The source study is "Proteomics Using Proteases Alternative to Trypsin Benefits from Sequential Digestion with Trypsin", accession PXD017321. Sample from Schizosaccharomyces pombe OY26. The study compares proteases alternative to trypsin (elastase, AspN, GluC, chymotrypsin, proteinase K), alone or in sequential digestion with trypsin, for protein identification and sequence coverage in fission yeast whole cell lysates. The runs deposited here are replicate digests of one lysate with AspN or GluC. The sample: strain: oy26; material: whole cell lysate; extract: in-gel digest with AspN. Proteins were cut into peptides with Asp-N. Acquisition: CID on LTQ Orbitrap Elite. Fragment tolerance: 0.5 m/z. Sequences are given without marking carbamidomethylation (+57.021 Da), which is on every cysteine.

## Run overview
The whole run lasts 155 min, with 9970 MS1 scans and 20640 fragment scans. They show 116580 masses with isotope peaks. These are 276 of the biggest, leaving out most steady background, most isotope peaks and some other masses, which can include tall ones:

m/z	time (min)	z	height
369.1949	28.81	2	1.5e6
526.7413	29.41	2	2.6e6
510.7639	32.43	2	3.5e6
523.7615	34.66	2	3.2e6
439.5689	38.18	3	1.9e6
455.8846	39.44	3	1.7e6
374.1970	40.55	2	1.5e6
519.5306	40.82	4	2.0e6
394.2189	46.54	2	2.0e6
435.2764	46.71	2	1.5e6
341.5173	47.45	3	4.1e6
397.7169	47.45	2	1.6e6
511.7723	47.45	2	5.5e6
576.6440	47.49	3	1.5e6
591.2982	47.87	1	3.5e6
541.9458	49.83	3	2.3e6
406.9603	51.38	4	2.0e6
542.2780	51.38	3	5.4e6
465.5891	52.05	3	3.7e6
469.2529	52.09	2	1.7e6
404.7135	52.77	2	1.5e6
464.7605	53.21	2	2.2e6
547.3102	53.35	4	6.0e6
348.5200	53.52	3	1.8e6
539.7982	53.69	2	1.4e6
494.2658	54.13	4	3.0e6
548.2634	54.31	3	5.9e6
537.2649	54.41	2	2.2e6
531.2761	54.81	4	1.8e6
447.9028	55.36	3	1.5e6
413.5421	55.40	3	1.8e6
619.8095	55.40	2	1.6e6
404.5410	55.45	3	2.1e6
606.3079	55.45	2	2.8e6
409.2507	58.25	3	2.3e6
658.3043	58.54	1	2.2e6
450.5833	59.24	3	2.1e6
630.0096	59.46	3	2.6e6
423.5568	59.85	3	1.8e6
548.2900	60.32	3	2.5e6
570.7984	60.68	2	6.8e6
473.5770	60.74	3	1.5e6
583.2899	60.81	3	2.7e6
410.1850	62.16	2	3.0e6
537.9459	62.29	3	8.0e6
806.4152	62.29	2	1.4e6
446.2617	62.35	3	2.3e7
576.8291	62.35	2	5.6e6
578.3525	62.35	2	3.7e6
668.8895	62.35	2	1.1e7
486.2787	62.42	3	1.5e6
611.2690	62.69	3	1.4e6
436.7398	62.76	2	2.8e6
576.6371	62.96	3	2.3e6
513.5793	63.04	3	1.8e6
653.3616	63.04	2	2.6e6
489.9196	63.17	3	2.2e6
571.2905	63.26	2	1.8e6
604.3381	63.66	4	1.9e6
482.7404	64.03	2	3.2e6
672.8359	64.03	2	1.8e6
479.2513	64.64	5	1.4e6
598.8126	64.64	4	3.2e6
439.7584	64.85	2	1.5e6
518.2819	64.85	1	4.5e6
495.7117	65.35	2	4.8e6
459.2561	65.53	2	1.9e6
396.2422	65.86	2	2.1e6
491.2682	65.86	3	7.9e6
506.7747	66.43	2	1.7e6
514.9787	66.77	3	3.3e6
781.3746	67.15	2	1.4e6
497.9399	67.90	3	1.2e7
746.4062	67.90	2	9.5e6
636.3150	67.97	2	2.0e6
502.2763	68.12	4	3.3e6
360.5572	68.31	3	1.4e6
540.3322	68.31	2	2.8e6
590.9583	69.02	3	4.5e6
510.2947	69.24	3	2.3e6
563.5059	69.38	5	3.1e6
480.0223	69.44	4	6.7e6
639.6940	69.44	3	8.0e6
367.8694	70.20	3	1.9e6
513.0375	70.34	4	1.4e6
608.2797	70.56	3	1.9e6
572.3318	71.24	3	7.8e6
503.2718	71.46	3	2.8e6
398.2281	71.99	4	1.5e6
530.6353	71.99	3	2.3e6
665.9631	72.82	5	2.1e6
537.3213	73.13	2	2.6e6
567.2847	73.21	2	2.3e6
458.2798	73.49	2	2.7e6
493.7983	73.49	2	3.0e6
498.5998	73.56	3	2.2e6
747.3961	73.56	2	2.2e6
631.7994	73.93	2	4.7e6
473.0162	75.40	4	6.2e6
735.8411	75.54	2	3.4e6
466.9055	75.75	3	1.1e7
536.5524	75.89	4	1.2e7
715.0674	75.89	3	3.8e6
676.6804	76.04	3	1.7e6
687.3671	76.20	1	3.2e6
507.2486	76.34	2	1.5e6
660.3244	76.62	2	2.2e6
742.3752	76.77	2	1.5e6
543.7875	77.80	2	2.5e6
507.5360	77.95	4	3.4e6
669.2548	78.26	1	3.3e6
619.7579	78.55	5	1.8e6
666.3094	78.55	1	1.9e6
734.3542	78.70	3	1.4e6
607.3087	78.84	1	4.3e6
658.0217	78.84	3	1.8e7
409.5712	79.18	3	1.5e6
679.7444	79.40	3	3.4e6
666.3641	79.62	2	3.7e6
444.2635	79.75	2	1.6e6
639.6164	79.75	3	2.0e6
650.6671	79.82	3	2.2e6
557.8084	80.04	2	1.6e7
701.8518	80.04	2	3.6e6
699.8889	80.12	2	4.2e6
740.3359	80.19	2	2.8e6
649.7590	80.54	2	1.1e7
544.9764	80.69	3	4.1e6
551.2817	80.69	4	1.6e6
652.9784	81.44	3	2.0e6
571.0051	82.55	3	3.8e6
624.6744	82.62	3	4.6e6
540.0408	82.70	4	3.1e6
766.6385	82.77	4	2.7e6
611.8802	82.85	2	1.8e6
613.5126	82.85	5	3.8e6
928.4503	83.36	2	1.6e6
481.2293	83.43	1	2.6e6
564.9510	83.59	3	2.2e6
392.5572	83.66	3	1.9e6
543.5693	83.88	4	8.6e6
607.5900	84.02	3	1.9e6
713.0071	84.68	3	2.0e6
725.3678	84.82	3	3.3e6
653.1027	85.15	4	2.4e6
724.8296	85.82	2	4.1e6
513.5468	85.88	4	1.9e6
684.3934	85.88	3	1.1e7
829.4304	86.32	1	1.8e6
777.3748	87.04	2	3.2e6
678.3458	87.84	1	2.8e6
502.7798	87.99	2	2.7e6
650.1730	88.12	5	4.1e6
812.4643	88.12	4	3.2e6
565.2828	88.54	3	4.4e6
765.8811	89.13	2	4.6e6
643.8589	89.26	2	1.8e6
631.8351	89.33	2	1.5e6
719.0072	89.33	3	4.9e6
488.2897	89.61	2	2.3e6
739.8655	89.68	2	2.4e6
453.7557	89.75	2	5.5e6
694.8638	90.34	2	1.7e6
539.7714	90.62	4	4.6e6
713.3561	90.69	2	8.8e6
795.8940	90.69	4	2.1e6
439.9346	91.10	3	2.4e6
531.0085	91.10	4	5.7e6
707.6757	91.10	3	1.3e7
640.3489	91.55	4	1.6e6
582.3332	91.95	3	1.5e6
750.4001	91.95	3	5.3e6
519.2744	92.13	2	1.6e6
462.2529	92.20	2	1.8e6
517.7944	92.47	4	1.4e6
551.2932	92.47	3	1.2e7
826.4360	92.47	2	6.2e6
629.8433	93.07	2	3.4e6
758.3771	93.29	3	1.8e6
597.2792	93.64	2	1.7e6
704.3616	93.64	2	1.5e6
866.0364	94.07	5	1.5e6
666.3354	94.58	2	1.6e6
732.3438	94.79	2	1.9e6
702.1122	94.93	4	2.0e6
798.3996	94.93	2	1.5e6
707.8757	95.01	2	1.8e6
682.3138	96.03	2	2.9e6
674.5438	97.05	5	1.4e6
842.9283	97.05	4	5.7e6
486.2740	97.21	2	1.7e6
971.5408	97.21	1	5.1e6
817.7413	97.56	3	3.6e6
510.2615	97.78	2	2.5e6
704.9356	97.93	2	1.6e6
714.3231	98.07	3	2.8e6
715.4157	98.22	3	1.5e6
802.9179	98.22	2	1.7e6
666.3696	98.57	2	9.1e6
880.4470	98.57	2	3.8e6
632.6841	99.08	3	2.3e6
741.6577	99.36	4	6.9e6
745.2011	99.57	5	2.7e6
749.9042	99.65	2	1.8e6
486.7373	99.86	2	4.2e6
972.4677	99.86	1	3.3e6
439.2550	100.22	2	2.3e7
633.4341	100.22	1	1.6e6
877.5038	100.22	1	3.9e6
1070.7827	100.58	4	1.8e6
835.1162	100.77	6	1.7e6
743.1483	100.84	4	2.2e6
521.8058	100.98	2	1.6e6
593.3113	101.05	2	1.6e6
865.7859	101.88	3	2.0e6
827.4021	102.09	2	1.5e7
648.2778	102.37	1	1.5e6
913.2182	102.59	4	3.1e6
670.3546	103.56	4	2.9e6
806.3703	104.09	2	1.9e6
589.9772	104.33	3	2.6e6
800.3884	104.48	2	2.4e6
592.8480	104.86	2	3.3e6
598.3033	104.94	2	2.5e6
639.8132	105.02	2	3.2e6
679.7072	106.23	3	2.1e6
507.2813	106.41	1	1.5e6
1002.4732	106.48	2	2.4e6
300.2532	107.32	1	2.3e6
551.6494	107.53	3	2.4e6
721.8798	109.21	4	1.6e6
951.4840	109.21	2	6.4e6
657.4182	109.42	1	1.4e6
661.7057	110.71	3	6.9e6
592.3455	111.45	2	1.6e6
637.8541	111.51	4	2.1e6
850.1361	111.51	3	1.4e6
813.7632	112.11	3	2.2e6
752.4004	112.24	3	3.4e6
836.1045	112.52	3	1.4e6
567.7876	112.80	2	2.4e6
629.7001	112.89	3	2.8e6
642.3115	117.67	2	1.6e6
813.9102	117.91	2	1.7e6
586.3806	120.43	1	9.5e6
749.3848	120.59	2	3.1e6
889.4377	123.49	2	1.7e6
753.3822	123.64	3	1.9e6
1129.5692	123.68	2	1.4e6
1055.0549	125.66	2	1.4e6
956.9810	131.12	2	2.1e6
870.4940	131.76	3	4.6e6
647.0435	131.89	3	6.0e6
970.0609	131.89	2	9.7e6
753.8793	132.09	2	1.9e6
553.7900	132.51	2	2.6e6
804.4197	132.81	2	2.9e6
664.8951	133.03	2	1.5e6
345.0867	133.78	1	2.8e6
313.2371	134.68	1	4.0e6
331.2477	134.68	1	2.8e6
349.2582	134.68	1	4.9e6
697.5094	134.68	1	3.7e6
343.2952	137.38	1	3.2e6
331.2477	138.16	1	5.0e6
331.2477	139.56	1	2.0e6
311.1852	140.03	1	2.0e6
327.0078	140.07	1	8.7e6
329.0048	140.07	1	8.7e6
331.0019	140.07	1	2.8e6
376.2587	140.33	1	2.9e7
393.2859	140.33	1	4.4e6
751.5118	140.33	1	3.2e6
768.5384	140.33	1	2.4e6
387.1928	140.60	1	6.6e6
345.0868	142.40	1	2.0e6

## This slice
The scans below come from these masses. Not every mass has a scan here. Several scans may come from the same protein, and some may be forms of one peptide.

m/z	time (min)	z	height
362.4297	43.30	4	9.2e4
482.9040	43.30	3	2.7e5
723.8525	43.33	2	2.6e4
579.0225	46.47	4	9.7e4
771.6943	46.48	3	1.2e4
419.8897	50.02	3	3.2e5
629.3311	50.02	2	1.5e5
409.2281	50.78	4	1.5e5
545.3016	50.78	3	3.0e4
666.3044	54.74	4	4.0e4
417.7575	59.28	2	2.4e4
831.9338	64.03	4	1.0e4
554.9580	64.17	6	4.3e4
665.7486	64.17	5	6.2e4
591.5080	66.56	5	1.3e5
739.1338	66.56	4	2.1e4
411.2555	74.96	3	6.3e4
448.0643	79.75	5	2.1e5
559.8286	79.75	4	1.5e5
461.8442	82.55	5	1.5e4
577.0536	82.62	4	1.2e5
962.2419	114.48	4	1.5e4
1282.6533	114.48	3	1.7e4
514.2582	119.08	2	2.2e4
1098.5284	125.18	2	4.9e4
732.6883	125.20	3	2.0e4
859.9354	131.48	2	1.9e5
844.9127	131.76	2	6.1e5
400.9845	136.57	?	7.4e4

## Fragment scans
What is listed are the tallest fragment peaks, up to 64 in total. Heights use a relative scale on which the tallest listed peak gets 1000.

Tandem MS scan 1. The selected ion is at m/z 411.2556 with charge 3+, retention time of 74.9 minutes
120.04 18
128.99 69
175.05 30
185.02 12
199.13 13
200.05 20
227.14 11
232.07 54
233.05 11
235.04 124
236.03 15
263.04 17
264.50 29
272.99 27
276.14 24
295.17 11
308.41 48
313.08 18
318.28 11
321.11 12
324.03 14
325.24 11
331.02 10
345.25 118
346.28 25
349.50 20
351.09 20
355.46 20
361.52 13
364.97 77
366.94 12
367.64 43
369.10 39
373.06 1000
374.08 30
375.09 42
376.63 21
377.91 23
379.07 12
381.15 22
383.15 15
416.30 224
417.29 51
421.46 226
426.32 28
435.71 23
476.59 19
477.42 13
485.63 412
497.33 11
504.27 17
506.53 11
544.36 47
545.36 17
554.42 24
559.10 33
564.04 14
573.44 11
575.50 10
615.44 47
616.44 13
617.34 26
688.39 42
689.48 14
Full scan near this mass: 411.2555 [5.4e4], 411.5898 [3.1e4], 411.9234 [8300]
Suggested sequence: DFKLIAKALGR, 99%
Source protein: Heat shock protein sti1 homolog (sti1, Q9USI5)
What each peak is: y_1 175.05 | y_2 232.07 | a_2 235.04 | y_6^2+ 308.41 | y_3 345.25 | y_7^2+ 364.97 | y_10^3+ 373.06 | y_4 416.30 | y_4 13C 417.29 | y_8^2+ 421.46 | y_9^2+ 485.63 | y_5 544.36 | y_5 13C 545.36 | y_10^2+ 559.10 | y_6 615.44 | y_6 13C 616.44 | b_5 617.34 | b_6 688.39 | b_6 13C 689.48

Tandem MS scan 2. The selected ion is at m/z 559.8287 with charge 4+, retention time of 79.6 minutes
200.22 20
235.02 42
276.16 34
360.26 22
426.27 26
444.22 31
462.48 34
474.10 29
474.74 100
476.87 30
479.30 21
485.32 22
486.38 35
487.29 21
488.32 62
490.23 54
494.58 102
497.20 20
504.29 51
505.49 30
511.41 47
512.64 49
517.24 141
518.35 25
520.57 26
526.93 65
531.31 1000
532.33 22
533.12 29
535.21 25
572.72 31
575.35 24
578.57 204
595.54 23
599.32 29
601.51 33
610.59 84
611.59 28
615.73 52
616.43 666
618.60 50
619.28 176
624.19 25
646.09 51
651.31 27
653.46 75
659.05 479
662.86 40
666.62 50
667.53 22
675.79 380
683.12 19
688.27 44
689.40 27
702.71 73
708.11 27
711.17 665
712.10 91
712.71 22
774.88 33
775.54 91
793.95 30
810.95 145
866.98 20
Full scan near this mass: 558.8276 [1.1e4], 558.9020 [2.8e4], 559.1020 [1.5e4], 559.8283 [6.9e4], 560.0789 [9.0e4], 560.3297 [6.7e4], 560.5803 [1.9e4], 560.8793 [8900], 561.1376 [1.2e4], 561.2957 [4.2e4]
Suggested sequence: DFKLIAKALGRLGTTYQKRG, 99%
Source protein: Heat shock protein sti1 homolog (sti1, Q9USI5)
What each peak is: y_3 360.26 | y_13^3+ 474.74 | y_4 488.32 | b_4 504.29 | y_14^3+ 517.24 | y_16^3+ 578.57 | y_17^3+ 616.43 | y_11^2+ 619.28 | y_5 651.31 | y_18^3+ 659.05 | y_12^2+ 675.79 | b_6 688.27 | y_13^2+ 711.17 | y_15^2+ 810.95

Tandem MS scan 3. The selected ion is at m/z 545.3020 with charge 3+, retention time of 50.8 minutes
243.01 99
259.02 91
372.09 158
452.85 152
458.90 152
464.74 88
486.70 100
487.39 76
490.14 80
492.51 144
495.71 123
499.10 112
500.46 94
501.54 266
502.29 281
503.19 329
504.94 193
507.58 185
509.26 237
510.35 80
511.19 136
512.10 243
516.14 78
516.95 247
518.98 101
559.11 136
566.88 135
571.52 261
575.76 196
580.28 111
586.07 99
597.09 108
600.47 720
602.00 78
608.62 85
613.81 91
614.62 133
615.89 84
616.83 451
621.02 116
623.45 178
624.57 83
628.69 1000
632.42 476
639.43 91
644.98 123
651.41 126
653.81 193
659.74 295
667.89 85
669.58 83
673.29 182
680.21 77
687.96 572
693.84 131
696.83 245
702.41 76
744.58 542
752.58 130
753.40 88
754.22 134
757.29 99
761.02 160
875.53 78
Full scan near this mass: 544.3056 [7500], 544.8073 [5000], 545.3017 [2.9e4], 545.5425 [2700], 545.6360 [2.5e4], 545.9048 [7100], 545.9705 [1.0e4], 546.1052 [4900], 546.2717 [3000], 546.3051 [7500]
Suggested sequence: [+42.0106]-AEELKAKGNAAFSKK, 99%
Source protein: Heat shock protein sti1 homolog (sti1, Q9USI5)
What each peak is: b_2 243.01 | b_3 372.09 | b_9^2+ 492.51 | y_4 509.26 | y_4 13C 510.35 | y_5 580.28 | y_6 651.41 | b_13^2+ 680.21 | b_14^2+ 744.58 | y_14^2+ 761.02

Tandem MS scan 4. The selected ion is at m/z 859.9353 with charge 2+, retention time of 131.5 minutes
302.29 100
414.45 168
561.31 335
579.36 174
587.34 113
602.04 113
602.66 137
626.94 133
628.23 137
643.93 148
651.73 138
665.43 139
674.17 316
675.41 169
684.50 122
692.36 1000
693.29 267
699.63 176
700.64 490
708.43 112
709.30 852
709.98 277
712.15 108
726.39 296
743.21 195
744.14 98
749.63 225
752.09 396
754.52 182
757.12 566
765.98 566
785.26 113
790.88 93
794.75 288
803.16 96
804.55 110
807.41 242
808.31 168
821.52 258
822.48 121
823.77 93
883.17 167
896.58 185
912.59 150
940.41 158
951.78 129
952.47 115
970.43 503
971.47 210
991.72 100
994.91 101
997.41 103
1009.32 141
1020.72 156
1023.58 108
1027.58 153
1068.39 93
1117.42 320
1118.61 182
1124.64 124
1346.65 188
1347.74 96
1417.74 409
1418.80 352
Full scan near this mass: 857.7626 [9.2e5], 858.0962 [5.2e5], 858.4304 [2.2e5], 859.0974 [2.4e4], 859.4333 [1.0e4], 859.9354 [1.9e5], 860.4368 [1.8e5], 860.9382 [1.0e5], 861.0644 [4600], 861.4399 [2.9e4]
Suggested sequence: DYKTAIDYFTQAIGL, 99%
Source protein: Heat shock protein sti1 homolog (sti1, Q9USI5)
What each peak is: y_3 302.29 | b_5-H2O 561.31 | b_5 579.36 | b_6 692.36 | b_6 13C 693.29 | b_12^2+ 709.30 | b_13^2+ 765.98 | b_7 807.41 | y_8 912.59 | b_8-H2O 952.47 | b_8 970.43 | b_8 13C 971.47 | y_9 1027.58 | b_9 1117.42 | b_9 13C 1118.61 | b_11 1346.65 | b_11 13C 1347.74 | b_12 1417.74 | b_12 13C 1418.80

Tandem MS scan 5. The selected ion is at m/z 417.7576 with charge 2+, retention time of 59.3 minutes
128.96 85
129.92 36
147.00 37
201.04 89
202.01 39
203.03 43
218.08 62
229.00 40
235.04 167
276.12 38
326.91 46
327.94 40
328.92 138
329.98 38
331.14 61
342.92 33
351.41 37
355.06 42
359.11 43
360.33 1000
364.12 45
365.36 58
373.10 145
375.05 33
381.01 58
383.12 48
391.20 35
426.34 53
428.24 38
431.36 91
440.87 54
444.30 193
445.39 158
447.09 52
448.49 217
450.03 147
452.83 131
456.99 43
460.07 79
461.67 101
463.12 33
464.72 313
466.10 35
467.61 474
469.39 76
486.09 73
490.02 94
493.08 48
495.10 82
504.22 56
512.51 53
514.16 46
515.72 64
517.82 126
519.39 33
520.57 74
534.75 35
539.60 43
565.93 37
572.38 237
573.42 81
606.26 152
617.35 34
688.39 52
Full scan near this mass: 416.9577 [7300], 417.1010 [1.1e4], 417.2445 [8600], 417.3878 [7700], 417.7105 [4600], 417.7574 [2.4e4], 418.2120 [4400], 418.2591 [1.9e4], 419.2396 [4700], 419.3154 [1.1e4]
Against scan 1, this peptide measures about 397.24 Da lighter. Recurring here: that scan's b_5 and b_6. Moved by the same mass, divided by the ion's charge: scan 1's y_5 to 147.00 (y_1 here), y_6 to 218.08 (y_2 here), y_10^2+ to 360.33 (y_6^2+ here).
Suggested sequence: DFKLIAK, 99%
Source protein: Heat shock protein sti1 homolog (sti1, Q9USI5)
What each peak is: y_1-H2O 128.96 | y_1 147.00 | y_2-NH3 201.04 | y_2 218.08 | a_2 235.04 | y_3 331.14 | y_6^2+ 360.33 | b_3-H2O 373.10 | b_3 391.20 | y_4 444.30 | b_4 504.22 | y_5 572.38 | y_5 13C 573.42 | b_5 617.35 | b_6 688.39

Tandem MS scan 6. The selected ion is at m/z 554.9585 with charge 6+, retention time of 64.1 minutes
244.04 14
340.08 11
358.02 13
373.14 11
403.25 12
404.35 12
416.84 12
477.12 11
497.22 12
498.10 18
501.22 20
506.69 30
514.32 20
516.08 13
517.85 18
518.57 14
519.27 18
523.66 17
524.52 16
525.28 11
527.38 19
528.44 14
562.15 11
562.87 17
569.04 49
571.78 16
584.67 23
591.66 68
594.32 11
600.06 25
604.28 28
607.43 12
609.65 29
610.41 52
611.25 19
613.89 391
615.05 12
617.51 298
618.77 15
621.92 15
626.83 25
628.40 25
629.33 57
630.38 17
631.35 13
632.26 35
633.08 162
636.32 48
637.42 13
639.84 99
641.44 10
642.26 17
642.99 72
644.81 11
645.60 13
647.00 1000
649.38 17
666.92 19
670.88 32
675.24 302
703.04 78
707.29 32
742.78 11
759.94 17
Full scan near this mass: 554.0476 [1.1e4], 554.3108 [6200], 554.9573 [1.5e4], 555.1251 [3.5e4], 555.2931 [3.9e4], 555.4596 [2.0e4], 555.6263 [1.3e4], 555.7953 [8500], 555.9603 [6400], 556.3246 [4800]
Suggested sequence: DQEKQIGNENYKKRNFPVAIEQYKKAW, 90%
Source protein: Heat shock protein sti1 homolog (sti1, Q9USI5)
What each peak is: b_4 501.22 | y_9^2+ 569.04 | b_5 629.33 | b_5 13C 630.38

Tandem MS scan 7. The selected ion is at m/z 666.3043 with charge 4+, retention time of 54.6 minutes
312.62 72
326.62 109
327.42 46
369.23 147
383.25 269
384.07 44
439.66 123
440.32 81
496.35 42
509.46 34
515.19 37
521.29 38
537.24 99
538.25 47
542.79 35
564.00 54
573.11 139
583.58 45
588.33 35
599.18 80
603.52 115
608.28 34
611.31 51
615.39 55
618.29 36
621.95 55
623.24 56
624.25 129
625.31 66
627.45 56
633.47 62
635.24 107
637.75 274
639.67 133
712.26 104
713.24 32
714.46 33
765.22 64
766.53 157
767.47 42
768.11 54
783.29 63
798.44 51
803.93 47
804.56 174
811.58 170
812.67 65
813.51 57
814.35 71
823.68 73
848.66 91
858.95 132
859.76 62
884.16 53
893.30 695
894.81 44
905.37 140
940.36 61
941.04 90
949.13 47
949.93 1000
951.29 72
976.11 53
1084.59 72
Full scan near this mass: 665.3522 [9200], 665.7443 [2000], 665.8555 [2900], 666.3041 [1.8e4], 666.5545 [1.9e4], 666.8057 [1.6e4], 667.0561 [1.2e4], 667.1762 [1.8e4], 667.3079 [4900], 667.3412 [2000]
Suggested sequence: DERNHILYSNRSACYASEKDYA, 99%
Source protein: Heat shock protein sti1 homolog (sti1, Q9USI5)
What each peak is: b_5^2+ 326.62 | b_6^2+ or b_3-H2O 383.25 | b_7^2+ 439.66 | y_4 496.35 | b_4 515.19 | b_14^3+ 573.11 | y_5-NH3 608.28 | b_5-NH3 635.24 | y_6 712.26 | y_6 13C 713.24 | y_7 783.29 | y_14^2+ 811.58 | b_14^2+ 858.95 | y_15^2+ 893.30 | b_16^2+ 976.11

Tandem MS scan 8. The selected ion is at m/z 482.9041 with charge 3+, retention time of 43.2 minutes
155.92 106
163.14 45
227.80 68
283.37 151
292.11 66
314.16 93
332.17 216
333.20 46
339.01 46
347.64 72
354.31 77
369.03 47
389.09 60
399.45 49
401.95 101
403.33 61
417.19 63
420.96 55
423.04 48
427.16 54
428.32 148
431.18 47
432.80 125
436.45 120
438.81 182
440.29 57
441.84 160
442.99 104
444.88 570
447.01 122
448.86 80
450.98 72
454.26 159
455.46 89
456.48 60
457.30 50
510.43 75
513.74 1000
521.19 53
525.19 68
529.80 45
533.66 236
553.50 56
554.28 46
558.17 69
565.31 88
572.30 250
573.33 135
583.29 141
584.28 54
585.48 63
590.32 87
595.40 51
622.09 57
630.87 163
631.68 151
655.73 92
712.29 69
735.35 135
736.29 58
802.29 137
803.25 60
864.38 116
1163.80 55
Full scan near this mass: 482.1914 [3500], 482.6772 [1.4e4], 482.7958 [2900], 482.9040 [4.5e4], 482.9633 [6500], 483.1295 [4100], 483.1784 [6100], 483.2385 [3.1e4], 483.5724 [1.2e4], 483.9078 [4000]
Suggested sequence: DAARSAYEEGLKH, 99%
Source protein: Heat shock protein sti1 homolog (sti1, Q9USI5)
What each peak is: y_1 155.92 | y_4^2+ 227.80 | y_5^2+ 292.11 | y_6-H2O^2+ 347.64 | b_8^2+ 432.80 | y_12^3+ 444.88 | y_4 454.26 | y_5-H2O 565.31 | b_6 572.30 | y_5 583.29 | y_5 13C 584.28 | y_10^2+ 595.40 | y_11^2+ 630.87 | y_6 712.29 | b_7 735.35 | b_7 13C 736.29 | b_8 864.38

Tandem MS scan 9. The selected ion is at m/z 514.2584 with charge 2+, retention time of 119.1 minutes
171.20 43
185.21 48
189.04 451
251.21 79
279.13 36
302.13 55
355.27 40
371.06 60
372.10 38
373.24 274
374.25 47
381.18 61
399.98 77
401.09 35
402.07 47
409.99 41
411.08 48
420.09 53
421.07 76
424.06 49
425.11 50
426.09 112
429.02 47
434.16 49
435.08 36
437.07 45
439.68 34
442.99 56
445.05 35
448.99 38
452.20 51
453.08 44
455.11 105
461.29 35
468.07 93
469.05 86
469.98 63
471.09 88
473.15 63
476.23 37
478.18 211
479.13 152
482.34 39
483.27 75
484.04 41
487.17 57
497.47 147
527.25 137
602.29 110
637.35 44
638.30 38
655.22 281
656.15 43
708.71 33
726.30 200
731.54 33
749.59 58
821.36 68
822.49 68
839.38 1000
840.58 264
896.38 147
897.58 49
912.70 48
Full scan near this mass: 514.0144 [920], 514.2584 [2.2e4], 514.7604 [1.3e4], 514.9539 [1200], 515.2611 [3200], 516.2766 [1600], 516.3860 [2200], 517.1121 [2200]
Relative to scan 4, the neutral mass is about 691.35 Da lighter. Recurring here: scan 4's y_3. Shifted by that mass: that scan's b_8 to 279.13 (b_2 here), b_9 to 426.09 (b_3 here), b_11 to 655.22 (b_5 here), b_12 to 726.30 (b_6 here).
Suggested sequence: DYFTQAIGL, 99%
Source protein: Heat shock protein sti1 homolog (sti1, Q9USI5)
What each peak is: y_2 189.04 | b_2 279.13 | y_3 302.13 | y_4 373.24 | y_4 13C 374.25 | b_3 426.09 | y_5-H2O 483.27 | b_4 527.25 | y_6 602.29 | b_5 655.22 | b_5 13C 656.15 | b_6 726.30 | b_7-H2O 821.36 | b_7 839.38 | b_7 13C 840.58 | b_8 896.38

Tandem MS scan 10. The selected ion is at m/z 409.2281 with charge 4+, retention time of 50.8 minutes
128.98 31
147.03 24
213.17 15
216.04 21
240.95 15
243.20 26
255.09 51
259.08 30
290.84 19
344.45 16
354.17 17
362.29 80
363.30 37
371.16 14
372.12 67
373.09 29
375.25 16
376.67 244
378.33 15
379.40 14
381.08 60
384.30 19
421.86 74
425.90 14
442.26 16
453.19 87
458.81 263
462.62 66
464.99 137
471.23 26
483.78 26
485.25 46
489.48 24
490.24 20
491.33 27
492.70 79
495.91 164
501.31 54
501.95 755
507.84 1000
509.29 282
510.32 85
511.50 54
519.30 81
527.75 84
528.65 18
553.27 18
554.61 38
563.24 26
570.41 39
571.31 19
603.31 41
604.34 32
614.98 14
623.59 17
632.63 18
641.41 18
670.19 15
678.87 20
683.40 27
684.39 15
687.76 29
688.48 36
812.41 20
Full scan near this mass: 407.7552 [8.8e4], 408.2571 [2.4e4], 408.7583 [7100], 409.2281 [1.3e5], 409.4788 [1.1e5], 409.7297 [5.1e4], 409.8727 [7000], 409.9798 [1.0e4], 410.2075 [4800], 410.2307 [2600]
The same neutral mass as scan 3, in a different charge state and at about the same time. Recurring here: that scan's b_2, b_3 and y_4.
Suggested sequence: [+42.0106]-AEELKAKGNAAFSKK, 99%
Source protein: Heat shock protein sti1 homolog (sti1, Q9USI5)
What each peak is: y_1 147.03 | b_2 243.20 | y_3 362.29 | b_3 372.12 | y_13-H2O^3+ 458.81 | y_13^3+ 464.99 | b_4 485.25 | y_4-H2O 491.33 | y_14^3+ 507.84 | y_4 509.29 | y_4 13C 510.32 | b_10^2+ 527.75

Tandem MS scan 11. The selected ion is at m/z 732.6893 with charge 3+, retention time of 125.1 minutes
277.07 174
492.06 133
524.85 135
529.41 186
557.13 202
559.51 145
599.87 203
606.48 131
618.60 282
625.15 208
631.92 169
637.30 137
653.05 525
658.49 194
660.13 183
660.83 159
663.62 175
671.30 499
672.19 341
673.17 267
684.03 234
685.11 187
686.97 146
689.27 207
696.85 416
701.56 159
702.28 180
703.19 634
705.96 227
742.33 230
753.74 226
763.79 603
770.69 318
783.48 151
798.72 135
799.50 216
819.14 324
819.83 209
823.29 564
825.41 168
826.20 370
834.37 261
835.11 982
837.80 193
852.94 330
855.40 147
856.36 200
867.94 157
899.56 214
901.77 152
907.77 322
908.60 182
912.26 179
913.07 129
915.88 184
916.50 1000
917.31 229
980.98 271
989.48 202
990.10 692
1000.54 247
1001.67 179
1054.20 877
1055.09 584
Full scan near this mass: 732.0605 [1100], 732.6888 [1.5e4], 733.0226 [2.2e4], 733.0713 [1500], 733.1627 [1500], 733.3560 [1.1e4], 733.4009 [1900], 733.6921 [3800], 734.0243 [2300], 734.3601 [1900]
Suggested sequence: DTYKDITYLNNLAAAYFEA, 99%
Source protein: Heat shock protein sti1 homolog (sti1, Q9USI5)
What each peak is: y_4 529.41 | y_6 671.30 | y_7 742.33 | b_13^2+ 763.79 | b_15^2+ 834.37 | y_8 855.40 | b_16^2+ 915.88 | b_17^2+ 989.48 | b_8 1000.54 | b_8 13C 1001.67 | b_18^2+ 1054.20

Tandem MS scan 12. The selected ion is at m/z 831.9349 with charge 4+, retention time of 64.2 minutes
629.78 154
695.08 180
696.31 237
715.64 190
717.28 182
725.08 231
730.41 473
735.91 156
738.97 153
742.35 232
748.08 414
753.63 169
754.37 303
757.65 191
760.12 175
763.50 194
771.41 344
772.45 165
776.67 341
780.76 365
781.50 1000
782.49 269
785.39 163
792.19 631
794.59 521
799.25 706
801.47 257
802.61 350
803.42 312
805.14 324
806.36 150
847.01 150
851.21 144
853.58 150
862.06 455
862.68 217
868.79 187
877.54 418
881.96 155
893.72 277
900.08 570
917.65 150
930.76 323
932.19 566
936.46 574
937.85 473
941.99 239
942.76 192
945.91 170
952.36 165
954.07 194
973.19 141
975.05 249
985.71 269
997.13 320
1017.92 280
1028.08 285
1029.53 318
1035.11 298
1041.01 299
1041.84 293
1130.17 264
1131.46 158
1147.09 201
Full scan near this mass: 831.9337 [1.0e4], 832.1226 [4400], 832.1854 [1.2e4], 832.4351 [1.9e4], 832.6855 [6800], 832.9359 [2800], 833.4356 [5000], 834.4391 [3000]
Suggested sequence: DQEKQIGNENYKKRNFPVAIEQYKKAW, 99%
Source protein: Heat shock protein sti1 homolog (sti1, Q9USI5)
What each peak is: b_6 742.35 | b_19^3+ 754.37 | b_7 799.25 | y_21^3+ 862.06 | y_7 952.36 | b_16^2+ 997.13

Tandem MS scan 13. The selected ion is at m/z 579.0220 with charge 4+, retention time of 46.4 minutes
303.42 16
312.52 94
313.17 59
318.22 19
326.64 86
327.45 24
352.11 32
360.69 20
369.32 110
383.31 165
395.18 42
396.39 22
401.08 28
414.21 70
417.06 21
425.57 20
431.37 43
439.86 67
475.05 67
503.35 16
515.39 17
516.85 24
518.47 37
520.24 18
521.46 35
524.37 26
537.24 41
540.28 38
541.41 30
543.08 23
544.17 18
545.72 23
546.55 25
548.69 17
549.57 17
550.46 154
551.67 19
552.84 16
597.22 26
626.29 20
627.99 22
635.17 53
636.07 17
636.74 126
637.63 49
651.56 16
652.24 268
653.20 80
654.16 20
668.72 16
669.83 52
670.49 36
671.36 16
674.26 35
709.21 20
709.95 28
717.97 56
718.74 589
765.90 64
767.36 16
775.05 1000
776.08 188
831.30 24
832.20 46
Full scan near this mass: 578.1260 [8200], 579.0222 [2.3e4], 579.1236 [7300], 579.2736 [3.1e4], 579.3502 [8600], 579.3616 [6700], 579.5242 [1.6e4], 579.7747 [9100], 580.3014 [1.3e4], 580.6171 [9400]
Against scan 7, the neutral mass is about 349.13 Da lighter. The peaks in common include that scan's b_5^2+. Moved by the same mass, divided by the ion's charge: scan 7's y_14^2+ to 636.74 (y_11^2+ here), y_15^2+ to 718.74 (y_12^2+ here).
Suggested sequence: DERNHILYSNRSACYASEK, 90%
Source protein: Heat shock protein sti1 homolog (sti1, Q9USI5)
What each peak is: b_5^2+ 326.64 | b_6^2+ or b_3-H2O 383.31 | b_3 401.08 | y_5 597.22 | y_11^2+ 636.74 | b_5 652.24 | b_5 13C 653.20 | y_12^2+ 718.74 | y_13^2+ 775.05

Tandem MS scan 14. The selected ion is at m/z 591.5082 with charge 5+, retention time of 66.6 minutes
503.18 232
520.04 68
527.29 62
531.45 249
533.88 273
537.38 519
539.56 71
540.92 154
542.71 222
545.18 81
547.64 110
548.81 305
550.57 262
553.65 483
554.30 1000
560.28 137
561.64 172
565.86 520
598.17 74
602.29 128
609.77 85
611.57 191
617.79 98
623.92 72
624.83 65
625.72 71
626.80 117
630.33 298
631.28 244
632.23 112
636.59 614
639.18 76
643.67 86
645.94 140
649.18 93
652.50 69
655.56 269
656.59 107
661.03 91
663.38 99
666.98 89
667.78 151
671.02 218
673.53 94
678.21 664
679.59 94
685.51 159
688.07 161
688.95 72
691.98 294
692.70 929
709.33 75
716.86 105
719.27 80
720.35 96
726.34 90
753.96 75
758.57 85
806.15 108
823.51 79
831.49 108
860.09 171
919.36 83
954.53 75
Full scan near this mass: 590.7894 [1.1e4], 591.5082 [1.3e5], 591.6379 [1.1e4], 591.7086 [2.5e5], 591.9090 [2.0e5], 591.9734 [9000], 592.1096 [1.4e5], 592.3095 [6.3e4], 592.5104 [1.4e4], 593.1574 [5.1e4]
Suggested sequence: DATKCTELKPDWAKGWSRKGAALHGLG, 90%
Source protein: Heat shock protein sti1 homolog (sti1, Q9USI5)
What each peak is: y_16^3+ 565.86 | y_18^3+ 636.59 | y_13^2+ 655.56 | y_9 823.51 | b_8 919.36

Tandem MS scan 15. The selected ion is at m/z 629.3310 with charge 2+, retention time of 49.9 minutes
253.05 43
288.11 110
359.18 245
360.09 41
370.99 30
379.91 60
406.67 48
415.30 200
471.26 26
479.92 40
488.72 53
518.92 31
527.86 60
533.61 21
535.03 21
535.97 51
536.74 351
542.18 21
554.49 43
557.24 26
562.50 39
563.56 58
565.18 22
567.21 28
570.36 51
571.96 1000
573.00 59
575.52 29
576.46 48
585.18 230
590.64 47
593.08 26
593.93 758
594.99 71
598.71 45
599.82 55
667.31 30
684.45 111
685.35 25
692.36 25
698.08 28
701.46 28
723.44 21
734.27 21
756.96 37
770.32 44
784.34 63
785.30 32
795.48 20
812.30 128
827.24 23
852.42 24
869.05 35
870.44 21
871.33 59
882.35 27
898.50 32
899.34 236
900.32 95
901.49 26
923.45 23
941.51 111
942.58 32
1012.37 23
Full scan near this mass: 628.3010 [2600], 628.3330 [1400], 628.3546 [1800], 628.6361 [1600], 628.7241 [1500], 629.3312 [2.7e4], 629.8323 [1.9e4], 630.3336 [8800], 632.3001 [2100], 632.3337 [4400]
Suggested sequence: DAIEQGRELRA, 99%
Source protein: Heat shock protein sti1 homolog (sti1, Q9USI5)
What each peak is: y_3 359.18 | y_3 13C 360.09 | y_7^2+ 415.30 | y_9^2+ 536.74 | b_5 557.24 | y_10^2+ 571.96 | b_10^2+ 585.18 | y_6-NH3 684.45 | y_6-NH3 13C 685.35 | y_6 701.46 | b_7 770.32 | y_7-NH3 812.30 | b_8-NH3 882.35 | b_8 899.34 | b_8 13C 900.32 | y_8-NH3 941.51 | y_8-NH3 13C 942.58 | b_9 1012.37

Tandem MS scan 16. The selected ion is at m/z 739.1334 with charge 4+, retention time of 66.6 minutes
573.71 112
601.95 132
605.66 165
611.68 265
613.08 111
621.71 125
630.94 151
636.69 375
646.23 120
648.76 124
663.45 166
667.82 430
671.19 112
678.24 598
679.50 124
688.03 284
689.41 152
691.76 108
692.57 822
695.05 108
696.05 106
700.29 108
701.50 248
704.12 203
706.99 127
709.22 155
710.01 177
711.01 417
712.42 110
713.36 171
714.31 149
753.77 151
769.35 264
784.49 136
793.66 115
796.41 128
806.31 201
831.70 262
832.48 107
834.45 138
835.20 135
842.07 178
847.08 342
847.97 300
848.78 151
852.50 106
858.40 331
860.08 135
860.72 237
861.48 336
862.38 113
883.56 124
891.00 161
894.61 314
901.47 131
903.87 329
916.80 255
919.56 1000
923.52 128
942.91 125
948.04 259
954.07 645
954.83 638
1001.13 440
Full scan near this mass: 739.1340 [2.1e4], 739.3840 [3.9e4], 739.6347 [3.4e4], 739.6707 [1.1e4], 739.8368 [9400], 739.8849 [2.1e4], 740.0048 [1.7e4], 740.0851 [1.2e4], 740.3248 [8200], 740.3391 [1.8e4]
Suggested sequence: DATKCTELKPDWAKGWSRKGAALHGLG, 90%
Source protein: Heat shock protein sti1 homolog (sti1, Q9USI5)
What each peak is: y_18^3+ 636.69 | b_7 806.31 | y_23^3+ 847.08 | b_8 919.56 | y_18^2+ 954.07

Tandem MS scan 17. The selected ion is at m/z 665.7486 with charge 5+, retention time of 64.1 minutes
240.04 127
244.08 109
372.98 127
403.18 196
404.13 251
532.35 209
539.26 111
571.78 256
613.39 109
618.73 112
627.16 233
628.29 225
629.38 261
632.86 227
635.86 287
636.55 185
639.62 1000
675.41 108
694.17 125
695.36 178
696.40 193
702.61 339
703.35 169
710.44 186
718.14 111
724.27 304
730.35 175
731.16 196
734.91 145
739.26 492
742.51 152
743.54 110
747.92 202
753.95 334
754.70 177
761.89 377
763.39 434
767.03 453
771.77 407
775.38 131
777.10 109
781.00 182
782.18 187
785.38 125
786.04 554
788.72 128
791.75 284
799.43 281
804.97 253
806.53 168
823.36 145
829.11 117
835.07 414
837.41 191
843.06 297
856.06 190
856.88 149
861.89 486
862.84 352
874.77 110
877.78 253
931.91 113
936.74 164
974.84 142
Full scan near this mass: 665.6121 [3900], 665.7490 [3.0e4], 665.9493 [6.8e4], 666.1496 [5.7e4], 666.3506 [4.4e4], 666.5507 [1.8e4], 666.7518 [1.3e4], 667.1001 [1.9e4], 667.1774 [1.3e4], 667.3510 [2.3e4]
The same neutral mass as scan 12, in a different charge state and at about the same time. Shared peaks include that scan's b_6, b_7 and y_21^3+.
Suggested sequence: DQEKQIGNENYKKRNFPVAIEQYKKAW, 99%
Source protein: Heat shock protein sti1 homolog (sti1, Q9USI5)
What each peak is: b_2 244.08 | y_3 404.13 | y_4 532.35 | b_5 629.38 | y_5 695.36 | b_6 742.51 | y_18^3+ 761.89 | b_13^2+ or y_13-H2O^2+ 788.72 | b_7 799.43 | y_6 823.36 | b_21^3+ 835.07 | y_21^3+ 861.89

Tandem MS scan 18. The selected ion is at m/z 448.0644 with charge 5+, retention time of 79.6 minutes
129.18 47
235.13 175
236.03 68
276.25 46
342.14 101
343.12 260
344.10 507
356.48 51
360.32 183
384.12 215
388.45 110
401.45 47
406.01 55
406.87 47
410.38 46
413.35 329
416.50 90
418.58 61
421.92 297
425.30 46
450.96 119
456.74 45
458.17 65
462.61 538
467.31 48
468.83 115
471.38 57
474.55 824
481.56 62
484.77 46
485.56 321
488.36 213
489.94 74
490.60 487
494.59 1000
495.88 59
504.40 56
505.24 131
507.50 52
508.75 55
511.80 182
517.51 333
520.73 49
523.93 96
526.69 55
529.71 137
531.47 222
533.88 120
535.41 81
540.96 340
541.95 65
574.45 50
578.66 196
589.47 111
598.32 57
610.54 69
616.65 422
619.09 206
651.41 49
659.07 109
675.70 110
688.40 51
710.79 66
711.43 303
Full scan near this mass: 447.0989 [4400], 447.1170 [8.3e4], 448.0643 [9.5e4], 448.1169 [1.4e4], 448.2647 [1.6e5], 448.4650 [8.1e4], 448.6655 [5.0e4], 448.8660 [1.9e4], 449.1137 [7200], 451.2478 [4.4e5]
Same neutral mass as scan 2, at another charge and at about the same time. Shared peaks include scan 2's y_3, y_4, y_5, y_11^2+, y_12^2+, y_13^3+, y_16^3+ and y_18^3+.
Suggested sequence: DFKLIAKALGRLGTTYQKRG, 99%
Source protein: Heat shock protein sti1 homolog (sti1, Q9USI5)
What each peak is: a_2 235.13 | y_3-H2O 342.14 | y_3-NH3 343.12 | y_3 360.32 | y_11^3+ 413.35 | y_12^3+ 450.96 | y_13^3+ 474.55 | y_4 488.36 | b_4 504.40 | b_10^2+ or b_15^3+ 529.71 | y_15^3+ 540.96 | y_16^3+ 578.66 | y_11^2+ 619.09 | y_5 651.41 | y_18^3+ 659.07 | y_12^2+ 675.70 | b_6 688.40

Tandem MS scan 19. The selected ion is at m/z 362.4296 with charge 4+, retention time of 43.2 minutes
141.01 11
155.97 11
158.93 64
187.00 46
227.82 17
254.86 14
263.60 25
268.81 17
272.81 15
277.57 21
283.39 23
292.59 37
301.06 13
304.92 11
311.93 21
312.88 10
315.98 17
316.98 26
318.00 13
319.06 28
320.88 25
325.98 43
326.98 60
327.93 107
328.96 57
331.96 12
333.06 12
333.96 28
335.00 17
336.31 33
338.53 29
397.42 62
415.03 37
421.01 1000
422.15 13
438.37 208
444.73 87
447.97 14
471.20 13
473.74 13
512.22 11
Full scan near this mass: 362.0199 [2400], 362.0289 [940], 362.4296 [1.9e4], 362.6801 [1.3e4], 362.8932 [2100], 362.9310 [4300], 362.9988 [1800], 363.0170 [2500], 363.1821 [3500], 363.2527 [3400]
Suggested sequence: DAARSAYEEGLKH, 99%
Source protein: Heat shock protein sti1 homolog (sti1, Q9USI5)
What each peak is: b_2 187.00 | y_11^3+ 421.01 | y_7^2+ 438.37 | y_12^3+ 444.73

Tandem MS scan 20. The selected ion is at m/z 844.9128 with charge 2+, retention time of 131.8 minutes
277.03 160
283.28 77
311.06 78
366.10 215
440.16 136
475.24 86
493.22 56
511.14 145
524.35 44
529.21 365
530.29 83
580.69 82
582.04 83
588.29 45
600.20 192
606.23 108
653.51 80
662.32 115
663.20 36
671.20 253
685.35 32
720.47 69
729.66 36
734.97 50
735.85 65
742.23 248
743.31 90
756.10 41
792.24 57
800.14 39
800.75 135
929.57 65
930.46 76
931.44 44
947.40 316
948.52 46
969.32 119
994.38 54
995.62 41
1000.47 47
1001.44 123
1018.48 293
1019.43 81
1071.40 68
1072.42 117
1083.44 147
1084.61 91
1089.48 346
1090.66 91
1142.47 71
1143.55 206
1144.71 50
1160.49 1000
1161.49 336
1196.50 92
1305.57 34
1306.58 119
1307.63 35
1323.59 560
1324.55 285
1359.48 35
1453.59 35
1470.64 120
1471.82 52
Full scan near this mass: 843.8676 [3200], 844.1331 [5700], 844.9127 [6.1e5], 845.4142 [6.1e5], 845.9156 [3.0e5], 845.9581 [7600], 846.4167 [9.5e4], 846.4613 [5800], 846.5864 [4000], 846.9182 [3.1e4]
Against scan 11, the neutral mass is about 507.24 Da lighter. Recurring here: scan 11's y_4, y_6 and y_7. Shifted by that mass: scan 11's b_8 to 493.22 (b_4 here).
Suggested sequence: DITYLNNLAAAYFEA, 99%
Source protein: Heat shock protein sti1 homolog (sti1, Q9USI5)
What each peak is: y_3 366.10 | b_4-H2O 475.24 | b_4 493.22 | y_4-H2O 511.14 | y_4 529.21 | y_4 13C 530.29 | b_5-H2O 588.29 | y_5 600.20 | b_5 606.23 | y_6 671.20 | b_6 720.47 | y_7 742.23 | y_7 13C 743.31 | b_8-NH3 930.46 | b_8-NH3 13C 931.44 | b_8 947.40 | b_8 13C 948.52 | y_9 969.32 | b_9-H2O 1000.47 | b_9-NH3 1001.44 | b_9 1018.48 | b_9 13C 1019.43 | b_10-H2O 1071.40 | b_10-NH3 1072.42 | y_10 1083.44 | y_10 13C 1084.61 | b_10 1089.48 | b_10 13C 1090.66 | b_11-H2O 1142.47 | b_11-NH3 1143.55 | b_11-NH3 13C 1144.71 | b_11 1160.49 | b_11 13C 1161.49 | y_11 1196.50 | b_12-H2O 1305.57 | b_12-NH3 1306.58 | b_12-NH3 13C 1307.63 | b_12 1323.59 | b_12 13C 1324.55 | y_12 1359.48 | b_13-NH3 1453.59 | b_13 1470.64 | b_13 13C 1471.82

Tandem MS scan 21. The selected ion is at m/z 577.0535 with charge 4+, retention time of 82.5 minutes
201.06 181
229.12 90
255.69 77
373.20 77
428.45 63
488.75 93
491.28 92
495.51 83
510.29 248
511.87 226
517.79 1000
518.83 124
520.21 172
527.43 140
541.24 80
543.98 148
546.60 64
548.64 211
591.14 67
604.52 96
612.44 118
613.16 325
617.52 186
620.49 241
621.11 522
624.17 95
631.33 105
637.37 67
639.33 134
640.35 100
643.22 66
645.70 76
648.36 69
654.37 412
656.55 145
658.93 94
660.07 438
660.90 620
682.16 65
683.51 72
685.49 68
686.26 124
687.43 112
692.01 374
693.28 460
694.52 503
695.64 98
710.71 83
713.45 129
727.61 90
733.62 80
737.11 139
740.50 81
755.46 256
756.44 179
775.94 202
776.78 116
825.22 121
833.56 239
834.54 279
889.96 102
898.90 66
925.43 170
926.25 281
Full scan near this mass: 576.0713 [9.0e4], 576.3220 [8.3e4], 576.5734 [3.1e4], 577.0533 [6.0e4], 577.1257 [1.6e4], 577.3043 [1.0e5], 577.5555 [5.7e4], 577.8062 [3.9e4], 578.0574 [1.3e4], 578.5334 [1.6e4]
Suggested sequence: DLVKAIDYYQRSLTEHRTP, 99%
Source protein: Heat shock protein sti1 homolog (sti1, Q9USI5)
What each peak is: a_2 201.06 | b_2 229.12 | y_4^2+ 255.69 | y_3 373.20 | y_4 510.29 | y_12^3+ 517.79 | b_5 527.43 | b_9^2+ 541.24 | y_10^2+ 613.16 | y_15^3+ 617.52 | y_5 639.33 | y_16^3+ 660.07 | b_11^2+ 683.51 | y_11-H2O^2+ 685.49 | y_17^3+ 693.28 | y_11^2+ 694.52 | y_6 740.50 | b_7 755.46 | y_12^2+ 775.94 | y_13^2+ 833.56 | y_15^2+ 925.43

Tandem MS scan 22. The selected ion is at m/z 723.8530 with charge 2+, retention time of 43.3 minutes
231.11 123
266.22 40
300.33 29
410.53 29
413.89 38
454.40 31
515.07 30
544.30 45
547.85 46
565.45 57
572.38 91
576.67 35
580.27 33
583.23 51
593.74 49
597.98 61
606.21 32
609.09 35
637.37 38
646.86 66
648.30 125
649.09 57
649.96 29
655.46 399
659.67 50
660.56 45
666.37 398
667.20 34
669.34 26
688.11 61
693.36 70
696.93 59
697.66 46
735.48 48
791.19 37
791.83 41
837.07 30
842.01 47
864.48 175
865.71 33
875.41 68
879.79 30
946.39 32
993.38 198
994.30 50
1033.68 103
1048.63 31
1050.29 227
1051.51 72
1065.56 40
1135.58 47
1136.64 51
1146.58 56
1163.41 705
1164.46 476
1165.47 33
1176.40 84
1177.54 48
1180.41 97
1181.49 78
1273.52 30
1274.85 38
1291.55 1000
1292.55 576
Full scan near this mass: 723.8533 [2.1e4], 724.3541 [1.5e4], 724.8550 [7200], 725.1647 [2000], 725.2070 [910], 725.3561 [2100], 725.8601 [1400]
The same neutral mass as scan 8, in a different charge state and at about the same time. The peaks in common include scan 8's b_6, b_7, b_8, y_4 and y_5.
Suggested sequence: DAARSAYEEGLKH, 99%
Source protein: Heat shock protein sti1 homolog (sti1, Q9USI5)
What each peak is: y_2-H2O 266.22 | y_4 454.40 | a_6 544.30 | b_6 572.38 | y_5 583.23 | y_12^2+ 666.37 | b_7 735.48 | b_8 864.48 | y_7 875.41 | y_8 946.39 | b_9 993.38 | b_9 13C 994.30 | y_9 1033.68 | b_10 1050.29 | b_11-NH3 1146.58 | b_11 1163.41 | b_11 13C 1164.46 | b_12-H2O 1273.52 | b_12 1291.55 | b_12 13C 1292.55

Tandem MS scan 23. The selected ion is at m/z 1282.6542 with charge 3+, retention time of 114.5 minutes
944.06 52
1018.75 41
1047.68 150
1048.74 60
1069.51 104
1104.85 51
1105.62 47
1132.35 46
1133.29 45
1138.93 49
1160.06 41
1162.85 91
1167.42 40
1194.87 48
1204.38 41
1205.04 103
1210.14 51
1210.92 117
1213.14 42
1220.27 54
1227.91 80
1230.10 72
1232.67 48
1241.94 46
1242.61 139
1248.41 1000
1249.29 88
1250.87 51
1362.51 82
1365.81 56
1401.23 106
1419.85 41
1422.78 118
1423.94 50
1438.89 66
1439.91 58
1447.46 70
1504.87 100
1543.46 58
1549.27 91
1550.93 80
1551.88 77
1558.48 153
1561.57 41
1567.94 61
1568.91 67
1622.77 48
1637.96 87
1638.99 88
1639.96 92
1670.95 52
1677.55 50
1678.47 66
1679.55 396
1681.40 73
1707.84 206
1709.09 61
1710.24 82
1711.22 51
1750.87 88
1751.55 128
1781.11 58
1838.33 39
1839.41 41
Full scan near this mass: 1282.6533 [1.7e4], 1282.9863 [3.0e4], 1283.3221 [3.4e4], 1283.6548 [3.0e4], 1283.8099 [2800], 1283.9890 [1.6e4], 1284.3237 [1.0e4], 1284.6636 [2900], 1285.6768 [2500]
Suggested sequence: DANNAQLLNGLKSVEAAQTQAASGAGGFNPFAKLGSQLS, 90%
Source protein: Heat shock protein sti1 homolog (sti1, Q9USI5)
What each peak is: y_10 1047.68 | y_10 13C 1048.74 | b_21^2+ or y_22^2+ 1069.51 | y_23^2+ 1104.85 | y_25^2+ 1205.04 | y_13 1365.81 | y_14 1422.78 | y_14 13C 1423.94 | b_14 1438.89 | y_16 1550.93 | y_16 13C 1551.88 | b_15 1567.94 | b_15 13C 1568.91 | y_17 1637.96 | b_34^2+ 1678.47 | y_18 1709.09 | b_36^2+ 1750.87

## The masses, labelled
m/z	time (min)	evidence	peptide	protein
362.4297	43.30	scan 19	DAARSAYEEGLKH	sti1
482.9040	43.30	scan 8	DAARSAYEEGLKH	sti1
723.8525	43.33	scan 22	DAARSAYEEGLKH	sti1
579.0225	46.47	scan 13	DERNHILYSNRSACYASEK	sti1
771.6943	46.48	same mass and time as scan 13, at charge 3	DERNHILYSNRSACYASEK	sti1
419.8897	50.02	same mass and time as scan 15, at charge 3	DAIEQGRELRA	sti1
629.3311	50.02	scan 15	DAIEQGRELRA	sti1
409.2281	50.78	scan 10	[+42.0106]-AEELKAKGNAAFSKK	sti1
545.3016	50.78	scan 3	[+42.0106]-AEELKAKGNAAFSKK	sti1
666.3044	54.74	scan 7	DERNHILYSNRSACYASEKDYA	sti1
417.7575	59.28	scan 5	DFKLIAK	sti1
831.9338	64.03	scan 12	DQEKQIGNENYKKRNFPVAIEQYKKAW	sti1
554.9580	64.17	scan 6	DQEKQIGNENYKKRNFPVAIEQYKKAW	sti1
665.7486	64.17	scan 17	DQEKQIGNENYKKRNFPVAIEQYKKAW	sti1
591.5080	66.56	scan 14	DATKCTELKPDWAKGWSRKGAALHGLG	sti1
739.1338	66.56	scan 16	DATKCTELKPDWAKGWSRKGAALHGLG	sti1
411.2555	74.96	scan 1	DFKLIAKALGR	sti1
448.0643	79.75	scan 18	DFKLIAKALGRLGTTYQKRG	sti1
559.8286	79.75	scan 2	DFKLIAKALGRLGTTYQKRG	sti1
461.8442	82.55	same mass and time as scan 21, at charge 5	DLVKAIDYYQRSLTEHRTP	sti1
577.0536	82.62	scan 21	DLVKAIDYYQRSLTEHRTP	sti1
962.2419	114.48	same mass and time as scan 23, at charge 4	DANNAQLLNGLKSVEAAQTQAASGAGGFNPFAKLGSQLS	sti1
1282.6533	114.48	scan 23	DANNAQLLNGLKSVEAAQTQAASGAGGFNPFAKLGSQLS	sti1
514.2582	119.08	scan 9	DYFTQAIGL	sti1
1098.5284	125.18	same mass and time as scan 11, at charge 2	DTYKDITYLNNLAAAYFEA	sti1
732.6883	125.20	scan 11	DTYKDITYLNNLAAAYFEA	sti1
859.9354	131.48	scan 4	DYKTAIDYFTQAIGL	sti1
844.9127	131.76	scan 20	DITYLNNLAAAYFEA	sti1
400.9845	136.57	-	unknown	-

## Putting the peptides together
- Scans 1, 2, 3, 4, 5, 6, 7, 8, 9, 10, 11, 12, 13, 14, 15, 16, 17, 18, 19, 20, 21, 22 and 23: 16 peptides of Heat shock protein sti1 homolog (sti1, Q9USI5). These scans cover residues 2-53, 58-84, 87-138, 266-311 and 323-372 of its 591 residues.